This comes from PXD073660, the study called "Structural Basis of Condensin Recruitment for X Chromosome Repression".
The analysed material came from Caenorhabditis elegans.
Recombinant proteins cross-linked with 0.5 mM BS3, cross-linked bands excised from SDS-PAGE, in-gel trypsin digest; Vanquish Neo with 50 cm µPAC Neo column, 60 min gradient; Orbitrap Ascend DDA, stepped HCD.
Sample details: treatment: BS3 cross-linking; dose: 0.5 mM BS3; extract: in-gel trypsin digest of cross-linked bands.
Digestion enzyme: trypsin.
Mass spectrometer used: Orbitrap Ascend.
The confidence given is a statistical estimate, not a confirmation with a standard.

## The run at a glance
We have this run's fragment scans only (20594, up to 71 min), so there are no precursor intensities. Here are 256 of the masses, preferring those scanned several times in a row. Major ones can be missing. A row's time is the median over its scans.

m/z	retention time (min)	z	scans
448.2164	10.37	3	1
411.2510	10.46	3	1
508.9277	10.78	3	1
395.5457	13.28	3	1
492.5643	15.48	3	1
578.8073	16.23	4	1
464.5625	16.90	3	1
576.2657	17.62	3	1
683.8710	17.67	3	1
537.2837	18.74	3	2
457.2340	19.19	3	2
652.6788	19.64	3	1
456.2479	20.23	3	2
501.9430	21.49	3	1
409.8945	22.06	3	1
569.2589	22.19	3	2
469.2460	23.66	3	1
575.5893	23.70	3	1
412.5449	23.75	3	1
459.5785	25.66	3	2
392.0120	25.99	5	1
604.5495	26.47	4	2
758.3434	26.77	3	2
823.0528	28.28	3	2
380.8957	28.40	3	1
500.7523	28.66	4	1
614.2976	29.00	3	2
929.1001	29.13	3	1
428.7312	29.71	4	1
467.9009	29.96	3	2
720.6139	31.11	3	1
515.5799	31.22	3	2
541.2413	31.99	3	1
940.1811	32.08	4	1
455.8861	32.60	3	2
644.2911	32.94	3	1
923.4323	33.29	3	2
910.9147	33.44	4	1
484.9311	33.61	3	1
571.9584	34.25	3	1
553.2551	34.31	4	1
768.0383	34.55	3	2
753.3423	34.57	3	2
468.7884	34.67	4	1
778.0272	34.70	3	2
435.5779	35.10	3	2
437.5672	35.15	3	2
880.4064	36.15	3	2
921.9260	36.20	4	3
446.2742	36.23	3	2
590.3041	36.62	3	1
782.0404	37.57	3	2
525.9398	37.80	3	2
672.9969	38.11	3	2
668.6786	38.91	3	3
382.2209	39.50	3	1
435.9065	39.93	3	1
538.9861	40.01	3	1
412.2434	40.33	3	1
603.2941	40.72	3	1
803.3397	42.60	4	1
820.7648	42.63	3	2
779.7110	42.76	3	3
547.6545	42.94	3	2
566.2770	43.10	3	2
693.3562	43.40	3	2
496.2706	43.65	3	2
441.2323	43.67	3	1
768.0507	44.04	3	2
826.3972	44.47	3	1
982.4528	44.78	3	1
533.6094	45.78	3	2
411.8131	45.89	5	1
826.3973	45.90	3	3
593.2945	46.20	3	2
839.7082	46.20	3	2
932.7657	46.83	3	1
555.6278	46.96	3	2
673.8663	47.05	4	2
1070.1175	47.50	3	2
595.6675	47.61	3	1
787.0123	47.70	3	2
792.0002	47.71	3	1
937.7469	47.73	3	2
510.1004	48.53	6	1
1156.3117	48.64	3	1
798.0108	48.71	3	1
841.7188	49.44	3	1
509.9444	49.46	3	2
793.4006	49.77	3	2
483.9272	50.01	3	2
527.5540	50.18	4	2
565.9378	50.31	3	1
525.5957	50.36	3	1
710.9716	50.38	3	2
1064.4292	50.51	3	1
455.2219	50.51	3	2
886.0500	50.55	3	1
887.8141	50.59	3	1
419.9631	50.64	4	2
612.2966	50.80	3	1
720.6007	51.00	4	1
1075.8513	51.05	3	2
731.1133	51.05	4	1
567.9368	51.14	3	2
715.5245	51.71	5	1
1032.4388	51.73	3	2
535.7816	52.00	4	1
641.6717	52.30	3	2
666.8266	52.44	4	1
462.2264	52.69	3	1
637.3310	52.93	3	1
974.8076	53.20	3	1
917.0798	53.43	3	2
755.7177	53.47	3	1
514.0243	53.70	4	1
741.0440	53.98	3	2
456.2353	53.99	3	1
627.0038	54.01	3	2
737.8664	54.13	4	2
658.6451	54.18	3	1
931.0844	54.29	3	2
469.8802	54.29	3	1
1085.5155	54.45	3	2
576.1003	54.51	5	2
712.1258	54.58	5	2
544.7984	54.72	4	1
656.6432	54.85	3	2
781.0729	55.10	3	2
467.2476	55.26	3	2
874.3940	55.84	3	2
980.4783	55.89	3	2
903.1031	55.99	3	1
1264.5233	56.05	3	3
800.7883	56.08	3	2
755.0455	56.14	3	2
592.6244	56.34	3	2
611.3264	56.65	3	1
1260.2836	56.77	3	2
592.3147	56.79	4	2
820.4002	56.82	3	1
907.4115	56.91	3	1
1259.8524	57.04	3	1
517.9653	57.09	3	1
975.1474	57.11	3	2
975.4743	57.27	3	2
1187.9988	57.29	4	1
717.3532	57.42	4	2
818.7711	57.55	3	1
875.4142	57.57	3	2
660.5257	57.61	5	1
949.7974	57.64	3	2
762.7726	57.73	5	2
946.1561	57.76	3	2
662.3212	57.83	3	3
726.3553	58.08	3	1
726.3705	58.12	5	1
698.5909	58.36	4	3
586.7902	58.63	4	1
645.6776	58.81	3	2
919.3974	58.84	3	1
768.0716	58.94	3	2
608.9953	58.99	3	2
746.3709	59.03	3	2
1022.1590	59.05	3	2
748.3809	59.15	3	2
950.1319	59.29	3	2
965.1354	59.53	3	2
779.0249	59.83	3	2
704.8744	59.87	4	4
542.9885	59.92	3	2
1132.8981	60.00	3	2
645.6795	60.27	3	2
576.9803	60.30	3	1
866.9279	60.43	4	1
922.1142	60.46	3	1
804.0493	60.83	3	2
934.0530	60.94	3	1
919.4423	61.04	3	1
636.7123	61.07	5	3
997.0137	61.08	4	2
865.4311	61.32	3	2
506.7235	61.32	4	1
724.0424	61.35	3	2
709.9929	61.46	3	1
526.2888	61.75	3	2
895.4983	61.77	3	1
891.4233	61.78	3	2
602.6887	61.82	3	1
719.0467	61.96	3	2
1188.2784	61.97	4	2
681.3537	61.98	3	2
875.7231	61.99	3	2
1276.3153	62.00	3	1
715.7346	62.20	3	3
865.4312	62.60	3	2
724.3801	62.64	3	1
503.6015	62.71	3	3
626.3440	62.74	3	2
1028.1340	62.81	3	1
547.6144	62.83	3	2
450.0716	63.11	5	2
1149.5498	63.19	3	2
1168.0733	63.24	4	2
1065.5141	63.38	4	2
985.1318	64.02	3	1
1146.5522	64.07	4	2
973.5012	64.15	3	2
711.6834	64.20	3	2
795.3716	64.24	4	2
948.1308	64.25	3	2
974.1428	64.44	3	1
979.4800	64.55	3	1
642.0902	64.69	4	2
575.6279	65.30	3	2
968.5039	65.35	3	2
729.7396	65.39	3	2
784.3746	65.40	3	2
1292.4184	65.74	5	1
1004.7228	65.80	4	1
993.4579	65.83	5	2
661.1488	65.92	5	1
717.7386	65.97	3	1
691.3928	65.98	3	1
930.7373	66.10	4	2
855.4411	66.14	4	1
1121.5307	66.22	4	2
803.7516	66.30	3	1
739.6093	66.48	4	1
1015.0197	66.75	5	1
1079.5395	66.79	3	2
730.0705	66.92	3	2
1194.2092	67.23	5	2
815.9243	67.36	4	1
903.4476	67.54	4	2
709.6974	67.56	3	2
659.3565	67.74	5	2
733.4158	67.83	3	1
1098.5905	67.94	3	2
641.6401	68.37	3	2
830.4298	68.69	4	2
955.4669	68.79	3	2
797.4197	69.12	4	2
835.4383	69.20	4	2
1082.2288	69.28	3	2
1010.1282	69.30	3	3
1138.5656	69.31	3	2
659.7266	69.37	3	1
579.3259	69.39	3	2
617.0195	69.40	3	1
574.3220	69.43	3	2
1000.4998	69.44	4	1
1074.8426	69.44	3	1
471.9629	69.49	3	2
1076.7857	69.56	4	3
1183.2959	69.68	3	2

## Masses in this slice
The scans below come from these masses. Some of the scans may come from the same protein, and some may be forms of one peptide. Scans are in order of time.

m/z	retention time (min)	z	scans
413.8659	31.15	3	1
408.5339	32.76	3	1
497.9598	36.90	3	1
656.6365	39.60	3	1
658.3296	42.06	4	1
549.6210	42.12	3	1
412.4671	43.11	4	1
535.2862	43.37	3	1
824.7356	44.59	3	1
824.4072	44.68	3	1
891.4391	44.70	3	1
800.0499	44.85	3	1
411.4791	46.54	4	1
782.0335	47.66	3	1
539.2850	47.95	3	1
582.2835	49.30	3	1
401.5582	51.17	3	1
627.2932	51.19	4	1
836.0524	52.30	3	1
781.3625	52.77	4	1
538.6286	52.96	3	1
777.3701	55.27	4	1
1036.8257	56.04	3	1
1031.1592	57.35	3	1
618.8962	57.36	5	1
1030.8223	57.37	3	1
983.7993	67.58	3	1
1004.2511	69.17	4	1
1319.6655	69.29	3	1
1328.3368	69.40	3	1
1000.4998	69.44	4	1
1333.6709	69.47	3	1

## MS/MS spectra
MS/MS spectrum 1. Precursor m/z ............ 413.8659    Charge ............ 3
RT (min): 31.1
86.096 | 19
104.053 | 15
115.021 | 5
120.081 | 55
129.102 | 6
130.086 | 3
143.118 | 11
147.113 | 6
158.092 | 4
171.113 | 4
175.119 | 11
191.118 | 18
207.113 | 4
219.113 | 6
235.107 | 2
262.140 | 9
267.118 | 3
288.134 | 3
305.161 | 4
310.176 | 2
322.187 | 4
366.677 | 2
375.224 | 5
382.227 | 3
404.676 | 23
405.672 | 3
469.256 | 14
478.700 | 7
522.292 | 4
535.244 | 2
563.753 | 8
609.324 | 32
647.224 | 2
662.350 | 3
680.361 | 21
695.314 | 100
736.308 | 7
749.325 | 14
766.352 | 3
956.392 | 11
Proposed peptides:
1) IGIGFC[Carbamidomethyl]H[Oxidation]EYK, 25%
Source protein: Chromosome condensation protein dpy-27 (dpy-27, P48996), if the peptide is right
Labelled peaks:
L/I immonium	86.096
F immonium	120.081
y1-H2O	129.102
y1-NH3	130.086
a2	143.118
y1	147.113
b2	171.113
y2	310.176
y7^2	478.700
y8^2	535.244
y9^2	563.753
y7	956.392

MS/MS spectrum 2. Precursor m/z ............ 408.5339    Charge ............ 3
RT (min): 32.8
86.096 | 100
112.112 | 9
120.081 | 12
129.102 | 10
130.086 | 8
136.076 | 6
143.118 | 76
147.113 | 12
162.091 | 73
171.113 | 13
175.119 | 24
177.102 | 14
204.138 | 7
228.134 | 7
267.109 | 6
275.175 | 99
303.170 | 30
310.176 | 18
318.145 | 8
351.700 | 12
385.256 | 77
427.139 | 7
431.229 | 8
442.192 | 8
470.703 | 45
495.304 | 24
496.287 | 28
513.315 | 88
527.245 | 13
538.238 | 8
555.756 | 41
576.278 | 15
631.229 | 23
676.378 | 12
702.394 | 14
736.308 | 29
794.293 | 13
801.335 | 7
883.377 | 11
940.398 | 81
Proposed peptides:
1) IGIGFC[Carbamidomethyl]HEYK, 99%
Source protein: Chromosome condensation protein dpy-27 (dpy-27, P48996)
Labelled peaks:
L/I immonium	86.096
F immonium	120.081
y1-H2O	129.102
y1-NH3	130.086
Y immonium	136.076
a2	143.118
y1	147.113
b2	171.113
internal GIG	228.134
internal HE	267.109
y2	310.176
internal C[Carbamidomethyl]HE	427.139
y6^2	442.192
y7^2	470.703
y8^2	527.245
y9^2	555.756
y4	576.278
y5	736.308
y6	883.377
y7	940.398

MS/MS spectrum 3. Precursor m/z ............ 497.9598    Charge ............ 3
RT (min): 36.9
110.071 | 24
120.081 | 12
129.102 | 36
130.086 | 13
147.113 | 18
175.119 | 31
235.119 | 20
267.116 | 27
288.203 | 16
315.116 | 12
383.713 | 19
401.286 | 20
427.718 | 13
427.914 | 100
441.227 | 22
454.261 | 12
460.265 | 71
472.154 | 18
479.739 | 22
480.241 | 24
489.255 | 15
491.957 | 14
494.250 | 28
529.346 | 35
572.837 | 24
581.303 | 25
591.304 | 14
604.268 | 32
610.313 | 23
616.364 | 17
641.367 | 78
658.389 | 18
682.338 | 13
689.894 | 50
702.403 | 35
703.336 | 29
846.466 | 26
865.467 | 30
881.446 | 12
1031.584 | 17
Proposed peptides:
1) LPHLK[Carbamidomethyl]STEQLLR, 90%
Source protein: Chromosome condensation protein dpy-27 (dpy-27, P48996)
Labelled peaks:
H immonium	110.071
y1	175.119
y2	288.203
y3	401.286
y10^3	427.914
y11^3	460.265
p-H2O^3	491.957
y4	529.346
y9^2	572.837
y10^2	641.367
y5	658.389
y11^2	689.894
y7	846.466
y8	1031.584

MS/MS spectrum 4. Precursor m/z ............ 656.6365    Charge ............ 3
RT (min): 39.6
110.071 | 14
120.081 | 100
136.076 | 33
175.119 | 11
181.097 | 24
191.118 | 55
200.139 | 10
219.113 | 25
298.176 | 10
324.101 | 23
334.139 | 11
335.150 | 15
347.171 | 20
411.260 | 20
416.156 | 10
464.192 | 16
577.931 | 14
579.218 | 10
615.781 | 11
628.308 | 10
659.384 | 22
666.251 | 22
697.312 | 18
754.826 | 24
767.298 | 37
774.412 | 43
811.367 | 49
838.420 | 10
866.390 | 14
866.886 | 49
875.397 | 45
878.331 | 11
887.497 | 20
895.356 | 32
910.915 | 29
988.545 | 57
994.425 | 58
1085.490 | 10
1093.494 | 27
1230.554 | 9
Proposed peptides:
1) FAQLDYHVVQTSDEC[Carbamidomethyl]R, 99%
Source protein: Chromosome condensation protein dpy-27 (dpy-27, P48996)
Labelled peaks:
H immonium	110.071
F immonium	120.081
Y immonium	136.076
y1	175.119
a2	191.118
b2	219.113
y2	335.150
b3	347.171
internal DYH	416.156
y3	464.192
y4	579.218
y10^2	615.781
y5	666.251
y11^2	697.312
y12^2	754.826
y6	767.298
y13^2	811.367
y14-H2O^2	866.390
y14-NH3^2	866.886
b7	875.397
y7-NH3	878.331
y7	895.356
y15^2	910.915
y8	994.425
y9	1093.494
y10	1230.554

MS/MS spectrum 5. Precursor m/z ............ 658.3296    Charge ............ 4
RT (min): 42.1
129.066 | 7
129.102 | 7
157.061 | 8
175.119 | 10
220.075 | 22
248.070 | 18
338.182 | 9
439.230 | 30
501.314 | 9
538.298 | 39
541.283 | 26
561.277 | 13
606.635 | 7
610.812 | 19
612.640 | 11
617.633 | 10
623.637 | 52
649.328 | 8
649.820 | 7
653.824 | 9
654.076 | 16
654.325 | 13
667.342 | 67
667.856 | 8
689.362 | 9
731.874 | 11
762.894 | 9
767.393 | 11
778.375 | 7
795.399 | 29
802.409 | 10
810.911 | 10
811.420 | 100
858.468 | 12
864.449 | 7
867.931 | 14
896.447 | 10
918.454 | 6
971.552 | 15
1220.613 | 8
Proposed peptides:
1) SKKYELDQEVIEASNTQEVTYR, 99%
Source protein: Chromosome condensation protein dpy-27 (dpy-27, P48996)
Labelled peaks:
y1	175.119
y2	338.182
y3	439.230
y4	538.298
b9^2	561.277
b10^2	610.812
b16^3	612.640
y5-H2O	649.328
p-H2O^4	653.824
p-NH3^4	654.076
p-NH3^4 iso1	654.325
y5	667.342
b12^2	731.874
b13^2	767.393
y6-NH3	778.375
y6	795.399
b14^2	810.911
b7	864.449
b15^2	867.931
y7	896.447
b16^2	918.454
b10	1220.613

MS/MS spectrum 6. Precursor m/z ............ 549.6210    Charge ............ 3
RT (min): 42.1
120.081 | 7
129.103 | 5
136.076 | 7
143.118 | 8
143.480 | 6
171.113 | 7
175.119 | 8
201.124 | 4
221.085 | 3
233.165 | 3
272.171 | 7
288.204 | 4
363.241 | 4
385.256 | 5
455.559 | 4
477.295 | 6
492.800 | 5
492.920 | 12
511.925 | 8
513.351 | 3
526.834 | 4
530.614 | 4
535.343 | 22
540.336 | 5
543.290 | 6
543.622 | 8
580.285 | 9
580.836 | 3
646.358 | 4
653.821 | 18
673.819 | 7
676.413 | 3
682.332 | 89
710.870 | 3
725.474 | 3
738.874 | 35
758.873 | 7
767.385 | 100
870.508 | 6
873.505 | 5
Against scan 2, this peptide measures about 423.26 Da heavier. The peaks in common include that scan's b2. Shifted by that mass, divided by the ion's charge: that scan's y6^2 to 653.821 (y9^2 here), y7^2 to 682.332 (y10^2 here), y8^2 to 738.874 (y11^2 here), y9^2 to 767.385 (y12^2 here).
Proposed peptides:
1) IGIGFC[Carbamidomethyl]H[Carbamidomethyl]EYKLPR, 55%
2) IGIGFC[Carbamidomethyl]HE[Carbamidomethyl]YKLPR, 20%
The site of the modification is ambiguous.
Source protein: Chromosome condensation protein dpy-27 (dpy-27, P48996), if the peptide is right
Labelled peaks, assuming the first:
F immonium	120.081
Y immonium	136.076
a2	143.118
b2	171.113
y1	175.119
y2	272.171
y3	385.256
y11^3	492.920
y12^3	511.925
y4	513.351
p-H2O^3	543.622
y8^2	580.285
y9^2	653.821
y10-NH3^2	673.819
y5	676.413
y10^2	682.332
y11^2	738.874
y12-NH3^2	758.873
y12^2	767.385

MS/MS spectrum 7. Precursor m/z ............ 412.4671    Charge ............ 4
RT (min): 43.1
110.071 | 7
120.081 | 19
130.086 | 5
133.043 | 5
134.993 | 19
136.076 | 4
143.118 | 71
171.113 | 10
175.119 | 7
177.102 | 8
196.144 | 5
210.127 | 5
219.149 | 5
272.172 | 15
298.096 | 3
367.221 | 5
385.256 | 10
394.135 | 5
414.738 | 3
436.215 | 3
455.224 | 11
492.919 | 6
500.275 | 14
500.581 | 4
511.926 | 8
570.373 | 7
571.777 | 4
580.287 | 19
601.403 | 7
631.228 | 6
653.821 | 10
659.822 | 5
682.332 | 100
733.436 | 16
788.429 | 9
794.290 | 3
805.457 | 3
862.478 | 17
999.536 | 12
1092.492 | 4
Compared with scan 2, the neutral mass is about 423.26 Da heavier. Shared peaks include that scan's b2. Moved by the same mass, divided by the ion's charge: scan 2's y1 to 570.373 (y4 here), y2 to 733.436 (y5 here), y4 to 999.536 (y7 here), y6^2 to 653.821 (y9^2 here), y7^2 to 682.332 (y10^2 here).
Proposed peptides:
1) IGIGFC[Carbamidomethyl]HEYK[Carbamidomethyl]LPR, 90%
Source protein: Chromosome condensation protein dpy-27 (dpy-27, P48996)
Labelled peaks:
H immonium	110.071
F immonium	120.081
C(cam) immonium	133.043
Y immonium	136.076
a2	143.118
b2	171.113
y1	175.119
y2	272.172
internal C[Carbamidomethyl]H	298.096
y5^2	367.221
y3	385.256
y9^3	436.215
y10^3	455.224
y11^3	492.919
y7^2	500.275
y12^3	511.926
y4	570.373
y8-NH3^2	571.777
y8^2	580.287
y9^2	653.821
y10^2	682.332
y5	733.436
y6	862.478
y7	999.536

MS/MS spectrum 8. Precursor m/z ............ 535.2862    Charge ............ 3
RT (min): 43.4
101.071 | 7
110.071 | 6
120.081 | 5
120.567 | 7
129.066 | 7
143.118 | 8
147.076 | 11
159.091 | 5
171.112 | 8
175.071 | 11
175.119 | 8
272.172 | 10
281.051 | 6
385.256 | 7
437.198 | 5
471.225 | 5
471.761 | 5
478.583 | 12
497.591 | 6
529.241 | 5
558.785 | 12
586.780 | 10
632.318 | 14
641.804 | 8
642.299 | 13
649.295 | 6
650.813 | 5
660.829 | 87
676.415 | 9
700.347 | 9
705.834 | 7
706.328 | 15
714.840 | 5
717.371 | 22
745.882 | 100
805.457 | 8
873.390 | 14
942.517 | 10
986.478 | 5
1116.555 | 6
Against scan 7, this peptide measures about 43.00 Da lighter. The peaks in common include that scan's b2, y1, y2 and y3. Moved by the same mass, divided by the ion's charge: that scan's y8^2 to 558.785, y9^2 to 632.318, y10^2 to 660.829, y11^3 to 478.583, y12^3 to 497.591.
Proposed peptides:
1) IGIGFC[Propionamide]HEYKLPR, 90%
Source protein: Chromosome condensation protein dpy-27 (dpy-27, P48996)
Labelled peaks:
H immonium	110.071
F immonium	120.081
a2	143.118
b2	171.112
y1	175.119
y2	272.172
y3	385.256
y7^2	471.761
y11^3	478.583
y12^3	497.591
y8^2	558.785
y9^2	632.318
y10^2	660.829
y5	676.415
y11^2	717.371
y12^2	745.882
y6	805.457
y7	942.517
y8	1116.555

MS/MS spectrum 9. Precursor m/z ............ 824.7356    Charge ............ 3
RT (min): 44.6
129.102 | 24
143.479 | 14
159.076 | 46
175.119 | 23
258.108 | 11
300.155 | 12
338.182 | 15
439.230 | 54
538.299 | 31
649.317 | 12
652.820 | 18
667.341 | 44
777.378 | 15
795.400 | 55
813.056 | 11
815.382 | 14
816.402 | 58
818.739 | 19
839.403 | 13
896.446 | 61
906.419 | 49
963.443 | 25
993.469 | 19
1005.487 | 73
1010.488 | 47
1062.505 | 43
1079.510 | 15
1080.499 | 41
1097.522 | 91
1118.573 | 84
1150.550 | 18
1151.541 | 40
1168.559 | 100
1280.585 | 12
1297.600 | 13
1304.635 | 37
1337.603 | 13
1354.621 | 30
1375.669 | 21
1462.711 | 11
Relative to scan 5, the neutral mass is about 158.10 Da lighter. The peaks in common include that scan's y1, y2, y3, y4, y5, y6 and y7. Moved by the same mass, divided by the ion's charge: scan 5's b12^2 to 652.820 (b10^2 here), b16^2 to 839.403 (b14^2 here).
Proposed peptides:
1) KYELDQEVIE[Carbamidomethyl]ASNTQEVTYR, 75%
Source protein: Chromosome condensation protein dpy-27 (dpy-27, P48996), if the peptide is right
Labelled peaks:
internal AS	159.076
y1	175.119
internal QE	258.108
internal IE[Carbamidomethyl]	300.155
y2	338.182
y3	439.230
y4	538.299
b5	649.317
b10^2	652.820
y5	667.341
b6	777.378
y6	795.400
b14^2	839.403
y7	896.446
b7	906.419
y8-NH3	993.469
b8	1005.487
y8	1010.488
y9-H2O	1079.510
y9-NH3	1080.499
y9	1097.522
b9	1118.573
y10-H2O	1150.550
y10-NH3	1151.541
y10	1168.559
b10	1304.635
y11-NH3	1337.603
y11	1354.621
b11	1375.669
b12	1462.711

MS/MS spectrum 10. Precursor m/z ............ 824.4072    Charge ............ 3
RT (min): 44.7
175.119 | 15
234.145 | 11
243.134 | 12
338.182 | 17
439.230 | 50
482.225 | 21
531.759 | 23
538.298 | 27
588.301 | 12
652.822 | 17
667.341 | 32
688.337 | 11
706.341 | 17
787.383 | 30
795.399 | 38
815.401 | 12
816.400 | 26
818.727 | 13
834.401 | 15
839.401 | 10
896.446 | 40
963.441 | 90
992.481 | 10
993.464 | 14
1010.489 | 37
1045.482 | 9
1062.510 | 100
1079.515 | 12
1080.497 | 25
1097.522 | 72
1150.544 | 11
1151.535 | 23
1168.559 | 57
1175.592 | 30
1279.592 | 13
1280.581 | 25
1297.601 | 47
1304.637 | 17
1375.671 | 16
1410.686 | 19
Relative to scan 5, the neutral mass is about 159.09 Da lighter. Shared peaks include scan 5's y1, y2, y3, y4, y5, y6 and y7.
Proposed peptides:
1) [Dimethyl]-K[Dimethyl]YELDQEVIEASNTQEVTYR, 90%
Source protein: Chromosome condensation protein dpy-27 (dpy-27, P48996)
Labelled peaks:
y1	175.119
internal EL	243.134
y2	338.182
y3	439.230
y4	538.298
y5	667.341
y6	795.399
y7	896.446
y8-H2O	992.481
y8-NH3	993.464
y8	1010.489
y18^2	1062.510
y9-H2O	1079.515
y9-NH3	1080.497
y9	1097.522
y10-H2O	1150.544
y10-NH3	1151.535
y10	1168.559
y11-H2O	1279.592
y11-NH3	1280.581
y11	1297.601
y12	1410.686

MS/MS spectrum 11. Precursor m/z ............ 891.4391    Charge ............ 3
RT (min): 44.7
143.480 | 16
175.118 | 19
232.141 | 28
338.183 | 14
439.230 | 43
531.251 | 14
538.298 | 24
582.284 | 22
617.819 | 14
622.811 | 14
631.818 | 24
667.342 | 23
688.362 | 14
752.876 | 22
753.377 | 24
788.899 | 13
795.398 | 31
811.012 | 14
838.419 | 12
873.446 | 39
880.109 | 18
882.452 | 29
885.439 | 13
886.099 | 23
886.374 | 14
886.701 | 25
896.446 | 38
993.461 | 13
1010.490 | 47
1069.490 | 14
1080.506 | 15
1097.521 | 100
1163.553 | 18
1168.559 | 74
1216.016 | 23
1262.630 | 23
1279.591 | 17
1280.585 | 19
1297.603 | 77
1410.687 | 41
Proposed peptides:
1) [Acetyl]-SKKYELDQEVIEASNTQEVTYR, 40%
2) SK[Acetyl]KYELDQEVIEASNTQEVTYR, 20%
3) SKK[Acetyl]YELDQEVIEASNTQEVTYR, 20%
The site of the modification is ambiguous.
Source protein: Chromosome condensation protein dpy-27 (dpy-27, P48996), if the peptide is right
Labelled peaks, assuming the first:
y1	175.118
y2	338.183
y3	439.230
y4	538.298
b9^2	582.284
b10-H2O^2	622.811
b10^2	631.818
y5	667.342
b11^2	688.362
b12^2	752.876
b12^2 iso1	753.377
y6	795.398
p-H2O^3	885.439
y7	896.446
y8-NH3	993.461
y8	1010.490
y9	1097.521
b9	1163.553
y10	1168.559
b10	1262.630
y11-H2O	1279.591
y11-NH3	1280.585
y11	1297.603
y12	1410.687

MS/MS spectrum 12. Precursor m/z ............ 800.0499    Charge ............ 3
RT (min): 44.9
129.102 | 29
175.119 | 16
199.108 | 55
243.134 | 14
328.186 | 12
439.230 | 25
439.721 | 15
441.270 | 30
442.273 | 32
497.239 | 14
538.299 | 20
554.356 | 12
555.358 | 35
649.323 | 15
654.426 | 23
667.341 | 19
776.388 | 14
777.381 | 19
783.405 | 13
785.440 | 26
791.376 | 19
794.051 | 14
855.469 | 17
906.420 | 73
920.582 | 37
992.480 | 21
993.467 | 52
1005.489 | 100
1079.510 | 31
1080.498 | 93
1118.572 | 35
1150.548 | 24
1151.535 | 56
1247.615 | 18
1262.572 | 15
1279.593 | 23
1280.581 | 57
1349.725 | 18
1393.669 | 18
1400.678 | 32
Proposed peptides:
1) KYELDQEVIEASN[Ammonia-loss]TQEVTYR, 50%
2) KYELDQEVIEASNTQ[Ammonia-loss]EVTYR, 25%
The site of the modification is ambiguous.
Source protein: Chromosome condensation protein dpy-27 (dpy-27, P48996), if the peptide is right
Labelled peaks, assuming the first:
y1	175.119
internal EL	243.134
y3	439.230
y7-H2O^2	439.721
y8^2	497.239
y4	538.299
b5	649.323
y5	667.341
b6	777.381
p-H2O^3	794.051
b7	906.420
y8	993.467
b8	1005.489
y9	1080.498
b9	1118.572
y10	1151.535
b10	1247.615
y11-H2O	1262.572
y11	1280.581
y12	1393.669

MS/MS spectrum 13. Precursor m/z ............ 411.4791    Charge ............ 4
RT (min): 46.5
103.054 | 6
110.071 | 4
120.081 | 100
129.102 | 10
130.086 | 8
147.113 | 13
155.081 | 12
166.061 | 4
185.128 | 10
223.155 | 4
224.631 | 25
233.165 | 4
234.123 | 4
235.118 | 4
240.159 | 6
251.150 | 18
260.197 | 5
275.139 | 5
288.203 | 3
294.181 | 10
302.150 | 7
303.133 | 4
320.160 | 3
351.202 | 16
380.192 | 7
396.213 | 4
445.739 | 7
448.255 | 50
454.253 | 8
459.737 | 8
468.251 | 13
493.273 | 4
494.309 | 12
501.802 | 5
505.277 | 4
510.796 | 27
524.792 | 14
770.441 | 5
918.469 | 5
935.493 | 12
Proposed peptides:
1) LHELK[Carbamidomethyl]EAGLFPGFK, 50%
2) LHELKE[Carbamidomethyl]AGLFPGFK, 20%
The site of the modification is ambiguous.
Source protein: Chromosome condensation protein dpy-27 (dpy-27, P48996), if the peptide is right
Labelled peaks, assuming the first:
H immonium	110.071
F immonium	120.081
y1-H2O	129.102
y1-NH3	130.086
y1	147.113
internal PG	155.081
a2	223.155
y4^2	224.631
b2	251.150
y2	294.181
internal FPG	302.150
y3	351.202
b3	380.192
y4	448.255
b8-NH3^2	459.737
b8^2	468.251
b4	493.273
b9^2	524.792
b8-NH3	918.469
b8	935.493

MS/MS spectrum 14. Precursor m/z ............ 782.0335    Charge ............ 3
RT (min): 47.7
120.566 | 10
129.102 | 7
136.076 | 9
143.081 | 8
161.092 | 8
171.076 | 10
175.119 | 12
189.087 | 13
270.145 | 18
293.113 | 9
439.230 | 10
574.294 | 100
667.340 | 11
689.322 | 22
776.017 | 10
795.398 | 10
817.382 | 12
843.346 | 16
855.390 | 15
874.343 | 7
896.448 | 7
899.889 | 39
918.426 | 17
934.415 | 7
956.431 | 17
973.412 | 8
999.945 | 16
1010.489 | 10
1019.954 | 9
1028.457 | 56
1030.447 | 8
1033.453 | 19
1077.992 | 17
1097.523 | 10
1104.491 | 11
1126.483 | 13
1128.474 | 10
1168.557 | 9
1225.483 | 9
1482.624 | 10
Proposed peptides:
1) YELD[Carbamidomethyl]QEVIEASNTQEVTYR, 35%
2) YELDQE[Carbamidomethyl]VIEASNTQEVTYR, 30%
3) [Carbamidomethyl]-YELDQEVIEASNTQEVTYR, 5%
The site of the modification is ambiguous.
Source protein: Chromosome condensation protein dpy-27 (dpy-27, P48996), if the peptide is right
Labelled peaks, assuming the first:
Y immonium	136.076
y1	175.119
b2	293.113
y3	439.230
y5	667.340
y6	795.398
y7	896.448
b7	934.415
y8	1010.489
y9	1097.523
y10	1168.557

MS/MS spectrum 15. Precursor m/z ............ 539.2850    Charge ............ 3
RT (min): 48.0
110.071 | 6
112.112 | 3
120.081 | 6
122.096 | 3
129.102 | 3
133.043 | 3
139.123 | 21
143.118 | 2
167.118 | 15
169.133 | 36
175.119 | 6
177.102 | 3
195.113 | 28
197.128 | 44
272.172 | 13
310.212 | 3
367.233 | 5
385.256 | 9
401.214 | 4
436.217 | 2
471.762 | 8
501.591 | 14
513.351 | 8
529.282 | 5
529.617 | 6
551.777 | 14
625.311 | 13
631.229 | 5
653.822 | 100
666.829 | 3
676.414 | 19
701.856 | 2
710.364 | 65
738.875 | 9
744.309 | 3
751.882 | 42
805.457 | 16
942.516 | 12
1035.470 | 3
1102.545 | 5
Against scan 7, the neutral mass is about 31.01 Da lighter. Shared peaks include scan 7's y1, y2 and y3.
Proposed peptides:
1) [Delta:H(2)C(2)]-IGIGFC[Carbamidomethyl]HEYKLPR, 75%
Source protein: Chromosome condensation protein dpy-27 (dpy-27, P48996), if the peptide is right
Labelled peaks:
H immonium	110.071
a1	112.112
F immonium	120.081
C(cam) immonium	133.043
a2	169.133
y1	175.119
b2	197.128
y2	272.172
b3	310.212
b4	367.233
y3	385.256
y10^3	436.217
y7^2	471.762
y4	513.351
y8^2	551.777
y9^2	625.311
y10^2	653.822
y5	676.414
y11-NH3^2	701.856
y11^2	710.364
y12^2	738.875
y6	805.457
y7	942.516
y8	1102.545

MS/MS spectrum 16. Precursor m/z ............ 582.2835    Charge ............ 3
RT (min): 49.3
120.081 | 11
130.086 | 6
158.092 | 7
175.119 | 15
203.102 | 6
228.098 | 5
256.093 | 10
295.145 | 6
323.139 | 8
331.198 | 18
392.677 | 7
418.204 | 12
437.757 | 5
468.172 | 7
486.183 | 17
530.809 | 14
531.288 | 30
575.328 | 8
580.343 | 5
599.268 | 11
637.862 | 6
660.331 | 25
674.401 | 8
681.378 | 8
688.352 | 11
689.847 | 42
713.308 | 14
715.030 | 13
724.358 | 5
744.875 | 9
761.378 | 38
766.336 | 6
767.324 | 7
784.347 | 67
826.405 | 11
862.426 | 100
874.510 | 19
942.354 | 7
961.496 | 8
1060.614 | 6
Proposed peptides:
1) [Delta:H(2)C(2)]-DNTELNAVTTELQDR, 80%
Source protein: Chromosome condensation protein dpy-27 (dpy-27, P48996), if the peptide is right
Labelled peaks:
y1-NH3	158.092
y1	175.119
internal TT	203.102
a2	228.098
b2	256.093
y3	418.204
b4-H2O	468.172
b4	486.183
y4	531.288
b5	599.268
y5	660.331
b6	713.308
y6	761.378
b7-H2O	766.336
b7-NH3	767.324
b7	784.347
y7	862.426
y8	961.496

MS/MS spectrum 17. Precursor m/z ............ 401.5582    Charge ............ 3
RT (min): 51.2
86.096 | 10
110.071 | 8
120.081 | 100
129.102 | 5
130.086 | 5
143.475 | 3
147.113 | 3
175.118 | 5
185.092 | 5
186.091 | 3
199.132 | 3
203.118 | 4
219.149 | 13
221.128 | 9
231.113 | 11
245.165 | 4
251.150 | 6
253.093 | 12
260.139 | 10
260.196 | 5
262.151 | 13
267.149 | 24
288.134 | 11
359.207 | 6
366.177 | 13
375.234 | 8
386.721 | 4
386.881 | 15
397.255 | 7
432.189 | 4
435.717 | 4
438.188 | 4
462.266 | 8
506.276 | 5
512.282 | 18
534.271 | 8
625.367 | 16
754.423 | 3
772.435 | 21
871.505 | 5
Proposed peptides:
1) T[Dehydrated]TFVFLDHLK, 45%
2) TT[Dehydrated]FVFLDHLK, 45%
The site of the modification is ambiguous.
Source protein: Chromosome condensation protein dpy-27 (dpy-27, P48996)
Labelled peaks, assuming the first:
L/I immonium	86.096
H immonium	110.071
F immonium	120.081
y1-H2O	129.102
y1-NH3	130.086
y1	147.113
b2	185.092
y3^2	199.132
internal HL	251.150
internal DH	253.093
y2	260.196
internal LDH	366.177
y6^2	386.721
y3	397.255
y4	512.282
y5	625.367
y6-H2O	754.423
y6	772.435
y7	871.505

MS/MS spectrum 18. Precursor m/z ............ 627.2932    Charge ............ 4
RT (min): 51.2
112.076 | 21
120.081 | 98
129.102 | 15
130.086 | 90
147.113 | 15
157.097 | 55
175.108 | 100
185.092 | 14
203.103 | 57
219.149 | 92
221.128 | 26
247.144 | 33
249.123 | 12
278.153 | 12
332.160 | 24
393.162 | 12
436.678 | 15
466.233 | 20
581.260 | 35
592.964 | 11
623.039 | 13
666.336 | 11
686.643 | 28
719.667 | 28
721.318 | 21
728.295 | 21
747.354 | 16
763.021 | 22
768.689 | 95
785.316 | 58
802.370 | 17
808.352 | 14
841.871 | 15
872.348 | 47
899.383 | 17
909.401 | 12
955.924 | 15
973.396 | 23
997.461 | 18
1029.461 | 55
Proposed peptides:
1) TTFVFLDHLKDTDTSGM[Oxidation]DSTMK, 99%
Source protein: Chromosome condensation protein dpy-27 (dpy-27, P48996)
Labelled peaks:
F immonium	120.081
y1-H2O	129.102
y1-NH3	130.086
y1	147.113
a2	175.108
b2-H2O	185.092
b2	203.103
internal FV-CO	219.149
internal TF-CO	221.128
internal FV	247.144
internal TF	249.123
y2	278.153
b3-H2O	332.160
y7^2	393.162
y8^2	436.678
y4	466.233
y5	581.260
p-NH3^4	623.039
y18^3	686.643
y19^3	719.667
y7-CH4SO	721.318
y6	728.295
y20^3	768.689
y7	785.316
y21^3	802.370
y8-CH4SO	808.352
y15^2	841.871
y8	872.348
y16^2	899.383
y9-CH4SO	909.401
y17^2	955.924
y9	973.396
y18-CH4SO^2	997.461
y18^2	1029.461

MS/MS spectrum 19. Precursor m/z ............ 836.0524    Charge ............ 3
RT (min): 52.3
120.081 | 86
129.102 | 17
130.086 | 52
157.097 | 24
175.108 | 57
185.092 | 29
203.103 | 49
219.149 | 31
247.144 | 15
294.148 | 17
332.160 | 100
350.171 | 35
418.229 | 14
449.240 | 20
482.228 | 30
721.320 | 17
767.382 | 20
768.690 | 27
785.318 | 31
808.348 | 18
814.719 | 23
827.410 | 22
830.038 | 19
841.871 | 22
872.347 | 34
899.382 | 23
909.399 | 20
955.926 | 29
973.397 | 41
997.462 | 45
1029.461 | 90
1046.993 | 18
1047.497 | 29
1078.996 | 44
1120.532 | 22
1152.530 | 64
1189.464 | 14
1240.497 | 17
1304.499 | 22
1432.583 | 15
Same neutral mass as scan 18, in a different charge state. A modification may sit on another residue here, which would move the fragments between the two sites. The peaks in common include that scan's y7, y8, y9, y15^2, y16^2, y17^2, y18^2 and y20^3.
Proposed peptides:
1) TTFVFLDHLKDTDTSGMDSTM[Oxidation]K, 98%
Source protein: Chromosome condensation protein dpy-27 (dpy-27, P48996)
Labelled peaks:
F immonium	120.081
y1-H2O	129.102
y1-NH3	130.086
a2	175.108
b2-H2O	185.092
b2	203.103
internal FV-CO	219.149
internal FV	247.144
y2	294.148
b3-H2O	332.160
b3	350.171
y4-CH4SO	418.229
b4	449.240
y4	482.228
y7-CH4SO	721.320
b13^2	767.382
y20^3	768.690
y7	785.318
y8-CH4SO	808.348
p-CH4SO^3	814.719
y15^2	841.871
y8	872.347
y16^2	899.382
y9-CH4SO	909.399
y17^2	955.926
y9	973.397
y18-CH4SO^2	997.462
y18^2	1029.461
y19-CH4SO^2	1046.993
y19-CH4SO^2 iso1	1047.497
y19^2	1078.996
y20-CH4SO^2	1120.532
y20^2	1152.530
y11	1189.464
y12-CH4SO	1240.497
y12	1304.499
y13	1432.583

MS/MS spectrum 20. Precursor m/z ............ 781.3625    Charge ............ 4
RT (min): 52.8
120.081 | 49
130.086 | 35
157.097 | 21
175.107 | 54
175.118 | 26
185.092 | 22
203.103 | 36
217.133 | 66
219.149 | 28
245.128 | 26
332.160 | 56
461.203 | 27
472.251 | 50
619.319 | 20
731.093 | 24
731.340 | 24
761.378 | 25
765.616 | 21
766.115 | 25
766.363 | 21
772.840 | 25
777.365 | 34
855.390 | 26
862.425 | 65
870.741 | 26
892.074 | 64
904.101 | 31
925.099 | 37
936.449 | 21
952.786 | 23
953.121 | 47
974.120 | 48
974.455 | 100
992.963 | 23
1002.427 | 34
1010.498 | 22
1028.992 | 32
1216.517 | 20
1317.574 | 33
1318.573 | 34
Proposed peptides:
1) TTFVFLDHLKDTDTSGM[Dioxidation]DSTMKFPAER, 20%
2) TTFVFLDHLKDTDTSGMDSTM[Dioxidation]KFPAER, 15%
The site of the modification is ambiguous.
Source protein: Chromosome condensation protein dpy-27 (dpy-27, P48996), if the peptide is right
Labelled peaks, assuming the first:
F immonium	120.081
a2	175.107
y1	175.118
b2-H2O	185.092
b2	203.103
b3-H2O	332.160
y4	472.251
y5	619.319
y23^3	892.074
y24^3	925.099
y25^3	974.120
y25^3 iso1	974.455

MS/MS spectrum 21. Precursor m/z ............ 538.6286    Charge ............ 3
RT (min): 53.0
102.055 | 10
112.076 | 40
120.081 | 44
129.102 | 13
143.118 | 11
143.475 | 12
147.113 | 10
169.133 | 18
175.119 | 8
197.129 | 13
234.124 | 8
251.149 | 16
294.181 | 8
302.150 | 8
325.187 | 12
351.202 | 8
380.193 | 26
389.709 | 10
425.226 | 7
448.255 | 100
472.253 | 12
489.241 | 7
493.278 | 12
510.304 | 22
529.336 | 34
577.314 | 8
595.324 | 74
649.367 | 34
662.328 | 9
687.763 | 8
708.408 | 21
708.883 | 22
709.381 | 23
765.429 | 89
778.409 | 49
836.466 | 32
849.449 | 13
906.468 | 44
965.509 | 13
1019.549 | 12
Proposed peptides:
1) LHELK[Formyl]EAGLFPGFK, 90%
Source protein: Chromosome condensation protein dpy-27 (dpy-27, P48996)
Labelled peaks:
E immonium	102.055
F immonium	120.081
y1-H2O	129.102
y1	147.113
b2	251.149
y2	294.181
internal FPG	302.150
b5^2	325.187
y3	351.202
b3	380.193
b6^2	389.709
b7^2	425.226
y4	448.255
b4	493.278
y5	595.324
b5	649.367
y6	708.408
y7	765.429
b6	778.409
y8	836.466
b7	849.449
b8	906.468
y9	965.509
b9	1019.549

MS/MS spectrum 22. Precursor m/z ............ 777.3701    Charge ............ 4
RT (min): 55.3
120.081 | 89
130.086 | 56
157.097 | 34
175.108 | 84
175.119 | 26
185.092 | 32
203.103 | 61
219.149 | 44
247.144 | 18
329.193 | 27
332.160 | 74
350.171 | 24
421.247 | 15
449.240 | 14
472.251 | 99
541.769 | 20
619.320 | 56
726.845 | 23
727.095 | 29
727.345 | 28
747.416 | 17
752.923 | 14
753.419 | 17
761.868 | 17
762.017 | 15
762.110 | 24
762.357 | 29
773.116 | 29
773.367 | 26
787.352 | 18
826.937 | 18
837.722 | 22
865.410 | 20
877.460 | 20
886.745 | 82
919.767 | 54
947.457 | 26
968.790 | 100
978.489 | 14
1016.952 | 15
Relative to scan 18, this peptide measures about 600.31 Da heavier. The peaks in common include that scan's b2. Moved by the same mass, divided by the ion's charge: scan 18's y1 to 747.416 (y6 here), y18^3 to 886.745 (y23^3 here), y19^3 to 919.767 (y24^3 here), y20^3 to 968.790 (y25^3 here).
Proposed peptides:
1) TTFVFLDHLKDTDTSGMDSTM[Oxidation]KFPAER, 75%
2) TTFVFLDHLKDTDTSGM[Oxidation]DSTMKFPAER, 15%
The site of the modification is ambiguous.
Source protein: Chromosome condensation protein dpy-27 (dpy-27, P48996)
Labelled peaks, assuming the first:
F immonium	120.081
a2	175.108
y1	175.119
b2-H2O	185.092
b2	203.103
internal FV-CO	219.149
internal FV	247.144
b3-H2O	332.160
b3	350.171
a4	421.247
b4	449.240
y4	472.251
y9^2	541.769
y5	619.320
y25^4	726.845
y25^4 iso1	727.095
y25^4 iso2	727.345
y6	747.416
p-NH3^4	773.116
p-NH3^4 iso1	773.367
y14^2	787.352
y22^3	837.722
y23^3	886.745
y24^3	919.767
y25^3	968.790
y18^2	1016.952

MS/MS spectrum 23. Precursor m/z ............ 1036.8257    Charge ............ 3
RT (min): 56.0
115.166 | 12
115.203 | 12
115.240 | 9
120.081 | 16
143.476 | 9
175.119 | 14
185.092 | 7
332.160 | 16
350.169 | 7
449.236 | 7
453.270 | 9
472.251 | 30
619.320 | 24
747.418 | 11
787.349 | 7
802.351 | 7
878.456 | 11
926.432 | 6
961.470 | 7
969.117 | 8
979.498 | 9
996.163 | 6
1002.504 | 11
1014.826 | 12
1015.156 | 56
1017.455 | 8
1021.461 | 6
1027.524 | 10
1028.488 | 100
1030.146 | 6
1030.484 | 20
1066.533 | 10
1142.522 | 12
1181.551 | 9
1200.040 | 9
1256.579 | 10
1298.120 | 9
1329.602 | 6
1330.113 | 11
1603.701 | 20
Proposed peptides:
1) TTFVFLDHLKDTDTSGM[Oxidation]DSTMKFPAER via the M+2 peak, 90%
Source protein: Chromosome condensation protein dpy-27 (dpy-27, P48996)
Labelled peaks:
F immonium	120.081
y1	175.119
b2-H2O	185.092
b3-H2O	332.160
b3	350.169
b4	449.236
y4	472.251
y5	619.320
y6	747.418
y14^2	787.349
y7	878.456
b8	961.470
y8	979.498
p-H2O^3	1030.146
p-NH3^3	1030.484
y9	1066.533
y10	1181.551
y23^2	1329.602
y23^2 iso1	1330.113

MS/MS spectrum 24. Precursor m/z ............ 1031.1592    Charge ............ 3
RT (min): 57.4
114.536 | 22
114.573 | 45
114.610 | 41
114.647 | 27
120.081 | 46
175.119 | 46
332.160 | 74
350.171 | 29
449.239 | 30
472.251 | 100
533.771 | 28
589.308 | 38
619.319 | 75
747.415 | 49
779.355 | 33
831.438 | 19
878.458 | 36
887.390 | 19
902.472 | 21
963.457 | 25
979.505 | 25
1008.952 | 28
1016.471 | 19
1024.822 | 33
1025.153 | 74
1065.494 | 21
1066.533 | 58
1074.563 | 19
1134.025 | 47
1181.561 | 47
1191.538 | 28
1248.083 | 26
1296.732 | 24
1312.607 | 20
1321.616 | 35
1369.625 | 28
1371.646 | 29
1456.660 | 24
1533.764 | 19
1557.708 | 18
Proposed peptides:
1) TTFVFLDHLKDTDTSGMDSTMKFPAER via the M+1 peak, 99%
Source protein: Chromosome condensation protein dpy-27 (dpy-27, P48996)
Labelled peaks:
F immonium	120.081
y1	175.119
b3-H2O	332.160
b3	350.171
b4	449.239
y4	472.251
y9^2	533.771
y5	619.319
y6	747.415
y14^2	779.355
y7	878.458
y16^2	887.390
y25^3	963.457
y8	979.505
y18^2	1008.952
p-H2O^3	1024.822
p-NH3^3	1025.153
y19^2	1065.494
y9	1066.533
b9	1074.563
y20^2	1134.025
y10	1181.561
y21^2	1191.538
y22^2	1248.083
y11	1312.607
y23^2	1321.616
y12	1369.625
y13	1456.660
b13	1533.764
y14	1557.708

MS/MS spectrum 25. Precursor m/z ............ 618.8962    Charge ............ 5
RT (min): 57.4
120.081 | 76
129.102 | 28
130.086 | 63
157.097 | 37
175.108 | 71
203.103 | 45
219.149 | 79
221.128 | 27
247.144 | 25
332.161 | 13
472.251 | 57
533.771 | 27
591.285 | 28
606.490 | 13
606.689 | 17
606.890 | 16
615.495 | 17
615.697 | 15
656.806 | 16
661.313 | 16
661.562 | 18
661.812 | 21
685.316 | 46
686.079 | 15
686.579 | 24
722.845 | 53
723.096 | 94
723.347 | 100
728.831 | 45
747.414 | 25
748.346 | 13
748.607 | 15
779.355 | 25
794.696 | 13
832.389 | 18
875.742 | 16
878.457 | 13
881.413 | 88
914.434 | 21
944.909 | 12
Compared with scan 18, this peptide measures about 584.30 Da heavier. Recurring here: scan 18's b2. Moved by the same mass, divided by the ion's charge: that scan's y7^2 to 685.316 (y12^2 here), y8^2 to 728.831 (y13^2 here), y18^3 to 881.413 (y23^3 here), y19^3 to 914.434 (y24^3 here).
Proposed peptides:
1) TTFVFLDHLKDTDTSGMDSTMKFPAER, 99%
Source protein: Chromosome condensation protein dpy-27 (dpy-27, P48996)
Labelled peaks:
F immonium	120.081
a2	175.108
b2	203.103
internal FV-CO	219.149
internal FV	247.144
b3-H2O	332.161
y4	472.251
y9^2	533.771
y10^2	591.285
p-NH3^5	615.495
p-NH3^5 iso1	615.697
y11^2	656.806
y12^2	685.316
y13^2	728.831
y6	747.414
y14^2	779.355
y21^3	794.696
y22^3	832.389
y7	878.457
y23^3	881.413
y24^3	914.434
y17^2	944.909

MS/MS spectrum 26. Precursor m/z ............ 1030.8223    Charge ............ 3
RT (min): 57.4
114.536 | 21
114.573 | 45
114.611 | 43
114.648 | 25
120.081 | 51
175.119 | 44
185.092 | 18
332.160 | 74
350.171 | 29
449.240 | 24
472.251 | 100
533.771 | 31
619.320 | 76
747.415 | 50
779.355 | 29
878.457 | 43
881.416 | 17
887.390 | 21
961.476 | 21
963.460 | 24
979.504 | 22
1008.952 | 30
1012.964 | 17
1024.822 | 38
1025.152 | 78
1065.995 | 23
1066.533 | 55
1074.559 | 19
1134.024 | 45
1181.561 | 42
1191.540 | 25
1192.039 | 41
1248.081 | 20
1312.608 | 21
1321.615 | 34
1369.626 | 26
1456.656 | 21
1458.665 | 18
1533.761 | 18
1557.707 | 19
Same neutral mass as scan 25, at another charge and at about the same time. Shared peaks include scan 25's y4, y6, y7, y9^2 and y14^2.
Proposed peptides:
1) TTFVFLDHLKDTDTSGMDSTMKFPAER, 99%
Source protein: Chromosome condensation protein dpy-27 (dpy-27, P48996)
Labelled peaks:
F immonium	120.081
y1	175.119
b2-H2O	185.092
b3-H2O	332.160
b3	350.171
b4	449.240
y4	472.251
y9^2	533.771
y5	619.320
y6	747.415
y14^2	779.355
y7	878.457
b16-NH3^2	881.416
y16^2	887.390
b8	961.476
y25^3	963.460
y8	979.504
y18^2	1008.952
b18^2	1012.964
p-H2O^3	1024.822
p-NH3^3	1025.152
y9	1066.533
b9	1074.559
y20^2	1134.024
y10	1181.561
y21^2	1191.540
y21^2 iso1	1192.039
y22^2	1248.081
y11	1312.608
y23^2	1321.615
y12	1369.626
y13	1456.656
b26^2	1458.665
b13	1533.761
y14	1557.707

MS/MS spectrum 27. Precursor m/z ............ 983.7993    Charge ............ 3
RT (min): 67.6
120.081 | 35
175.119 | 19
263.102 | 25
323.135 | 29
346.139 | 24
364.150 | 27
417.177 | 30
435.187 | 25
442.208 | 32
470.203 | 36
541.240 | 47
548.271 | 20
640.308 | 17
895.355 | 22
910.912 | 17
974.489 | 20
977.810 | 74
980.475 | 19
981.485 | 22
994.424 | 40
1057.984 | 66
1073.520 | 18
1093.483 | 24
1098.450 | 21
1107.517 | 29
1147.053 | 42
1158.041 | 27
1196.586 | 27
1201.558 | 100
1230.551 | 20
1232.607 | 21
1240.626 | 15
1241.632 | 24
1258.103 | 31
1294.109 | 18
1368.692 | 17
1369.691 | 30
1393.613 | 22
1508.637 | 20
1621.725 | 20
Compared with scan 4, this peptide measures about 981.49 Da heavier. The peaks in common include that scan's y1, y7, y8, y9, y10 and y15^2.
Proposed peptides:
1) FDTAISTVFFAQLDYHVVQTSDEC[Carbamidomethyl]R, 99%
Source protein: Chromosome condensation protein dpy-27 (dpy-27, P48996)
Labelled peaks:
F immonium	120.081
y1	175.119
b2	263.102
b3-H2O	346.139
b3	364.150
b4-H2O	417.177
b4	435.187
b5	548.271
y7	895.355
y15^2	910.912
y8	994.424
y17^2	1057.984
y9	1093.483
y18^2	1107.517
y19^2	1158.041
y20^2	1201.558
y10	1230.551
y21^2	1258.103
y11	1393.613
y12	1508.637
y13	1621.725

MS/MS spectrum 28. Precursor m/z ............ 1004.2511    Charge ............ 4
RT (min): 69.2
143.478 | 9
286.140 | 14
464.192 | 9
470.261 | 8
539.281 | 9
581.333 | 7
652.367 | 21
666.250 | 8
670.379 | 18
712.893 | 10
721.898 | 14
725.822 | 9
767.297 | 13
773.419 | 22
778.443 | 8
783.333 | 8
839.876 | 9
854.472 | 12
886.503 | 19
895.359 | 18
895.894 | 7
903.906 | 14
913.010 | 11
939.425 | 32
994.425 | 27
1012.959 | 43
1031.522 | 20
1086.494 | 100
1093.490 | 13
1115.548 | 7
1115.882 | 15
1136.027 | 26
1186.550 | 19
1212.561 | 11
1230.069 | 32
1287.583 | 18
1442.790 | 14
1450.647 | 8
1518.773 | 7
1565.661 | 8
Relative to scan 27, this peptide measures about 1064.60 Da heavier. The peaks in common include that scan's y7, y8 and y9.
Proposed peptides:
1) LGDLASIPIKFDTAISTVFFAQLDYH[Carbamidomethyl]VVQTSDEC[Carbamidomethyl]R, 90%
Source protein: Chromosome condensation protein dpy-27 (dpy-27, P48996)
Labelled peaks:
b3	286.140
y3	464.192
b5	470.261
b6-H2O	539.281
b7-H2O	652.367
y5	666.250
b7	670.379
b14-H2O^2	712.893
b14^2	721.898
y11^2	725.822
y6	767.297
b15^2	778.443
y12^2	783.333
y13^2	839.876
y7	895.359
y14^2	903.906
b18-H2O^2	913.010
y15^2	939.425
y8	994.425
y16^2	1012.959
y17^2	1086.494
y9	1093.490
y28^3	1115.548
y28^3 iso1	1115.882
y18^2	1136.027
y19^2	1186.550
y20^2	1230.069
y10	1287.583
b14	1442.790
y11	1450.647
y12	1565.661

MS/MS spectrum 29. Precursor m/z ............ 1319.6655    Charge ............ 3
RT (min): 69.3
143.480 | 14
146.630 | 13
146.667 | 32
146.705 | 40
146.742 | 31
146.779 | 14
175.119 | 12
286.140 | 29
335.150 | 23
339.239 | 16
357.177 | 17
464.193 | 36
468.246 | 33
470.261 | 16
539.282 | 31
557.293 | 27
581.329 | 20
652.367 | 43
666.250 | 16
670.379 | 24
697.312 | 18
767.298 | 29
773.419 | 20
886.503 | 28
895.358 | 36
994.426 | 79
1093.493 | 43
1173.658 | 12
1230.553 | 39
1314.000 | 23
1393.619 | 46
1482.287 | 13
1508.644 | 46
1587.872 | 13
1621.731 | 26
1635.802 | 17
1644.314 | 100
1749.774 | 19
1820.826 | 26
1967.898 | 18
Against scan 28, this peptide measures about 57.00 Da lighter. The peaks in common include scan 28's b5, b7, y3, y5, y6, y7, y8 and y9. Moved by the same mass, divided by the ion's charge: scan 28's y11 to 1393.619, y11^2 to 697.312, y12 to 1508.644.
Proposed peptides:
1) LGDLASIPIKFDTAISTVFFAQLDYHVVQTSDEC[Carbamidomethyl]R, 98%
Source protein: Chromosome condensation protein dpy-27 (dpy-27, P48996)
Labelled peaks:
y1	175.119
b3	286.140
y2	335.150
internal PIK	339.239
internal QLD	357.177
y3	464.193
b5	470.261
b6-H2O	539.282
b6	557.293
b7-H2O	652.367
y5	666.250
b7	670.379
y11^2	697.312
y6	767.298
y7	895.358
y8	994.426
y9	1093.493
y10	1230.553
y11	1393.619
b27^2	1482.287
y12	1508.644
y13	1621.731
y28-NH3^2	1635.802
y28^2	1644.314
y14	1749.774
y15	1820.826
y16	1967.898

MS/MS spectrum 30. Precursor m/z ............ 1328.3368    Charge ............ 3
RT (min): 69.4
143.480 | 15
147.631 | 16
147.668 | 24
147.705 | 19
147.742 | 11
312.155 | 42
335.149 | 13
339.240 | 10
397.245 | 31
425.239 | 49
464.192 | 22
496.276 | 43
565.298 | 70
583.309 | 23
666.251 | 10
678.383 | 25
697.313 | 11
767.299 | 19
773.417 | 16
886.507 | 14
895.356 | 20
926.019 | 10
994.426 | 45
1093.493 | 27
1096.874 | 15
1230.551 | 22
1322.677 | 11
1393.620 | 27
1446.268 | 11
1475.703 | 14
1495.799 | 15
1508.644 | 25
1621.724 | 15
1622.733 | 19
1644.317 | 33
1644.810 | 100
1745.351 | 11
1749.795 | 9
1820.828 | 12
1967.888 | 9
Compared with scan 29, the neutral mass is about 26.01 Da heavier. The peaks in common include that scan's y11, y11^2, y12, y13, y14, y15, y16 and y28^2. Moved by the same mass: scan 29's b3 to 312.155, b5 to 496.276, b6 to 583.309.
Proposed peptides:
1) [Delta:H(2)C(2)]-LGDLASIPIKFDTAISTVFFAQLDYHVVQTSDEC[Carbamidomethyl]R, 90%
Source protein: Chromosome condensation protein dpy-27 (dpy-27, P48996)
Labelled peaks:
b3	312.155
y2	335.149
internal PIK	339.240
a4	397.245
b4	425.239
y3	464.192
b5	496.276
b6-H2O	565.298
b6	583.309
y5	666.251
b7-H2O	678.383
y11^2	697.313
y6	767.299
y7	895.356
b18-H2O^2	926.019
y8	994.426
y9	1093.493
y10	1230.551
y11	1393.620
y12	1508.644
y13	1621.724
y13 iso1	1622.733
y28^2	1644.317
y28^2 iso1	1644.810
y14	1749.795
y15	1820.828
y16	1967.888

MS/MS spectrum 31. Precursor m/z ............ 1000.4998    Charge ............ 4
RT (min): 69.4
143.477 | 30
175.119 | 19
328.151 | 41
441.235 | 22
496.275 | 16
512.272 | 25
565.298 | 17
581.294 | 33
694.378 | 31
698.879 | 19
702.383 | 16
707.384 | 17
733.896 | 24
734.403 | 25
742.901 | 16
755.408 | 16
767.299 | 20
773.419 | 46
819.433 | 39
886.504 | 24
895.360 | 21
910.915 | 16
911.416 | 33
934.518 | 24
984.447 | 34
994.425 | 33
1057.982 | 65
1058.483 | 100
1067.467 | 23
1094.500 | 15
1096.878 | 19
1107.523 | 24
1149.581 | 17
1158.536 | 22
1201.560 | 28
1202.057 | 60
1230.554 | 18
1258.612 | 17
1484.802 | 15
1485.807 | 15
Proposed peptides:
1) [Acetyl]-LGDLASIPIKFDTAISTVFFAQLDYHVVQTSDEC[Carbamidomethyl]R, 35%
Source protein: Chromosome condensation protein dpy-27 (dpy-27, P48996), if the peptide is right
Labelled peaks:
y1	175.119
b3	328.151
b4	441.235
b5	512.272
b6-H2O	581.294
b7-H2O	694.378
b13-NH3^2	698.879
internal PIKFDT	702.383
b13^2	707.384
b14-H2O^2	733.896
b14-H2O^2 iso1	734.403
b14^2	742.901
y6	767.299
y7	895.360
y15^2	910.915
y15^2 iso1	911.416
y16^2	984.447
y8	994.425
y17^2	1057.982
y17^2 iso1	1058.483
y18^2	1107.523
y20^2	1201.560
y20^2 iso1	1202.057
y10	1230.554
b14	1484.802
b14 iso1	1485.807

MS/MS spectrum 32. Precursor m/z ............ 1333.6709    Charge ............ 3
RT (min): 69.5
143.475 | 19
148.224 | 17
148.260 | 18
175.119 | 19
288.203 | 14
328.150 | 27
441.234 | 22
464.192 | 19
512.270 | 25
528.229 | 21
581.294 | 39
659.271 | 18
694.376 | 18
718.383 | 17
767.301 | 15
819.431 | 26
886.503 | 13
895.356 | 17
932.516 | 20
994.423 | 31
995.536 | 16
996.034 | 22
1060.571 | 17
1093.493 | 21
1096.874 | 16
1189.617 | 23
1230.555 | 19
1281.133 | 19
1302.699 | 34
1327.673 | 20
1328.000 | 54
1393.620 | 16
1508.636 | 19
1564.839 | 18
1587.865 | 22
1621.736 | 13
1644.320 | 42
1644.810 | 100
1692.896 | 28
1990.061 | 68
Proposed peptides:
1) [Acetyl]-LGDLASIPIKFDTAISTVFFAQLDYHVVQTSDEC[Carbamidomethyl]R, 35%
Source protein: Chromosome condensation protein dpy-27 (dpy-27, P48996), if the peptide is right
Labelled peaks:
y1	175.119
b3	328.150
b4	441.234
y3	464.192
b5	512.270
b6-H2O	581.294
b7-H2O	694.376
y6	767.301
y7	895.356
y8	994.423
y9	1093.493
y10	1230.555
p-H2O^3	1327.673
p-NH3^3	1328.000
y11	1393.620
y12	1508.636
y13	1621.736
y28^2	1644.320
y28^2 iso1	1644.810

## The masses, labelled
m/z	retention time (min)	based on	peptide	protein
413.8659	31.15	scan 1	IGIGFC[Carbamidomethyl]H[Oxidation]EYK (only a guess)	dpy-27, if the peptide is right
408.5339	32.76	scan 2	IGIGFC[Carbamidomethyl]HEYK	dpy-27
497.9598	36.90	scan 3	LPHLK[Carbamidomethyl]STEQLLR	dpy-27
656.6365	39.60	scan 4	FAQLDYHVVQTSDEC[Carbamidomethyl]R	dpy-27
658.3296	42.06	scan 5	SKKYELDQEVIEASNTQEVTYR	dpy-27
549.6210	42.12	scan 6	IGIGFC[Carbamidomethyl]H[Carbamidomethyl]EYKLPR (uncertain)	dpy-27, if the peptide is right
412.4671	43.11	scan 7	IGIGFC[Carbamidomethyl]HEYK[Carbamidomethyl]LPR	dpy-27
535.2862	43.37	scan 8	IGIGFC[Propionamide]HEYKLPR	dpy-27
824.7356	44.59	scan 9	KYELDQEVIE[Carbamidomethyl]ASNTQEVTYR (uncertain)	dpy-27, if the peptide is right
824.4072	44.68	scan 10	[Dimethyl]-K[Dimethyl]YELDQEVIEASNTQEVTYR	dpy-27
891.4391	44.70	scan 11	[Acetyl]-SKKYELDQEVIEASNTQEVTYR (only a guess)	dpy-27, if the peptide is right
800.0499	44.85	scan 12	KYELDQEVIEASN[Ammonia-loss]TQEVTYR (only a guess)	dpy-27, if the peptide is right
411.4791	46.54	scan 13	LHELK[Carbamidomethyl]EAGLFPGFK (uncertain)	dpy-27, if the peptide is right
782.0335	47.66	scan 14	YELD[Carbamidomethyl]QEVIEASNTQEVTYR (only a guess)	dpy-27, if the peptide is right
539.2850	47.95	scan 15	[Delta:H(2)C(2)]-IGIGFC[Carbamidomethyl]HEYKLPR (uncertain)	dpy-27, if the peptide is right
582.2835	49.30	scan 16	[Delta:H(2)C(2)]-DNTELNAVTTELQDR (uncertain)	dpy-27, if the peptide is right
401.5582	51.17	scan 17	T[Dehydrated]TFVFLDHLK (site uncertain)	dpy-27
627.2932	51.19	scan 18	TTFVFLDHLKDTDTSGM[Oxidation]DSTMK	dpy-27
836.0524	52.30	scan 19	TTFVFLDHLKDTDTSGMDSTM[Oxidation]K	dpy-27
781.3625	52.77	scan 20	TTFVFLDHLKDTDTSGM[Dioxidation]DSTMKFPAER (only a guess)	dpy-27, if the peptide is right
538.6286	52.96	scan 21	LHELK[Formyl]EAGLFPGFK	dpy-27
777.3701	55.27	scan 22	TTFVFLDHLKDTDTSGMDSTM[Oxidation]KFPAER (site uncertain)	dpy-27
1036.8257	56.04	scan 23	TTFVFLDHLKDTDTSGM[Oxidation]DSTMKFPAER via the M+2 peak	dpy-27
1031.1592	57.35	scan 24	TTFVFLDHLKDTDTSGMDSTMKFPAER via the M+1 peak	dpy-27
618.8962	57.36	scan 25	TTFVFLDHLKDTDTSGMDSTMKFPAER	dpy-27
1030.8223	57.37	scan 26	TTFVFLDHLKDTDTSGMDSTMKFPAER	dpy-27
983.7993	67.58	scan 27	FDTAISTVFFAQLDYHVVQTSDEC[Carbamidomethyl]R	dpy-27
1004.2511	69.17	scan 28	LGDLASIPIKFDTAISTVFFAQLDYH[Carbamidomethyl]VVQTSDEC[Carbamidomethyl]R	dpy-27
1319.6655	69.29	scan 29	LGDLASIPIKFDTAISTVFFAQLDYHVVQTSDEC[Carbamidomethyl]R	dpy-27
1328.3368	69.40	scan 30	[Delta:H(2)C(2)]-LGDLASIPIKFDTAISTVFFAQLDYHVVQTSDEC[Carbamidomethyl]R	dpy-27
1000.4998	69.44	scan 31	[Acetyl]-LGDLASIPIKFDTAISTVFFAQLDYHVVQTSDEC[Carbamidomethyl]R (only a guess)	dpy-27, if the peptide is right
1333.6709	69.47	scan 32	[Acetyl]-LGDLASIPIKFDTAISTVFFAQLDYHVVQTSDEC[Carbamidomethyl]R (only a guess)	dpy-27, if the peptide is right

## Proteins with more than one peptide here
- Scans 2, 3, 4, 5, 7, 8, 10, 17, 18, 19, 21, 22, 23, 24, 25, 26, 27, 28, 29 and 30: 12 peptides of Chromosome condensation protein dpy-27 (dpy-27, P48996). These scans cover residues 571-604, 611-624 and 627-701 of its 1469 residues. Scans 1, 6, 9, 11, 12, 13, 14, 15, 16, 20, 31 and 32 may belong here too.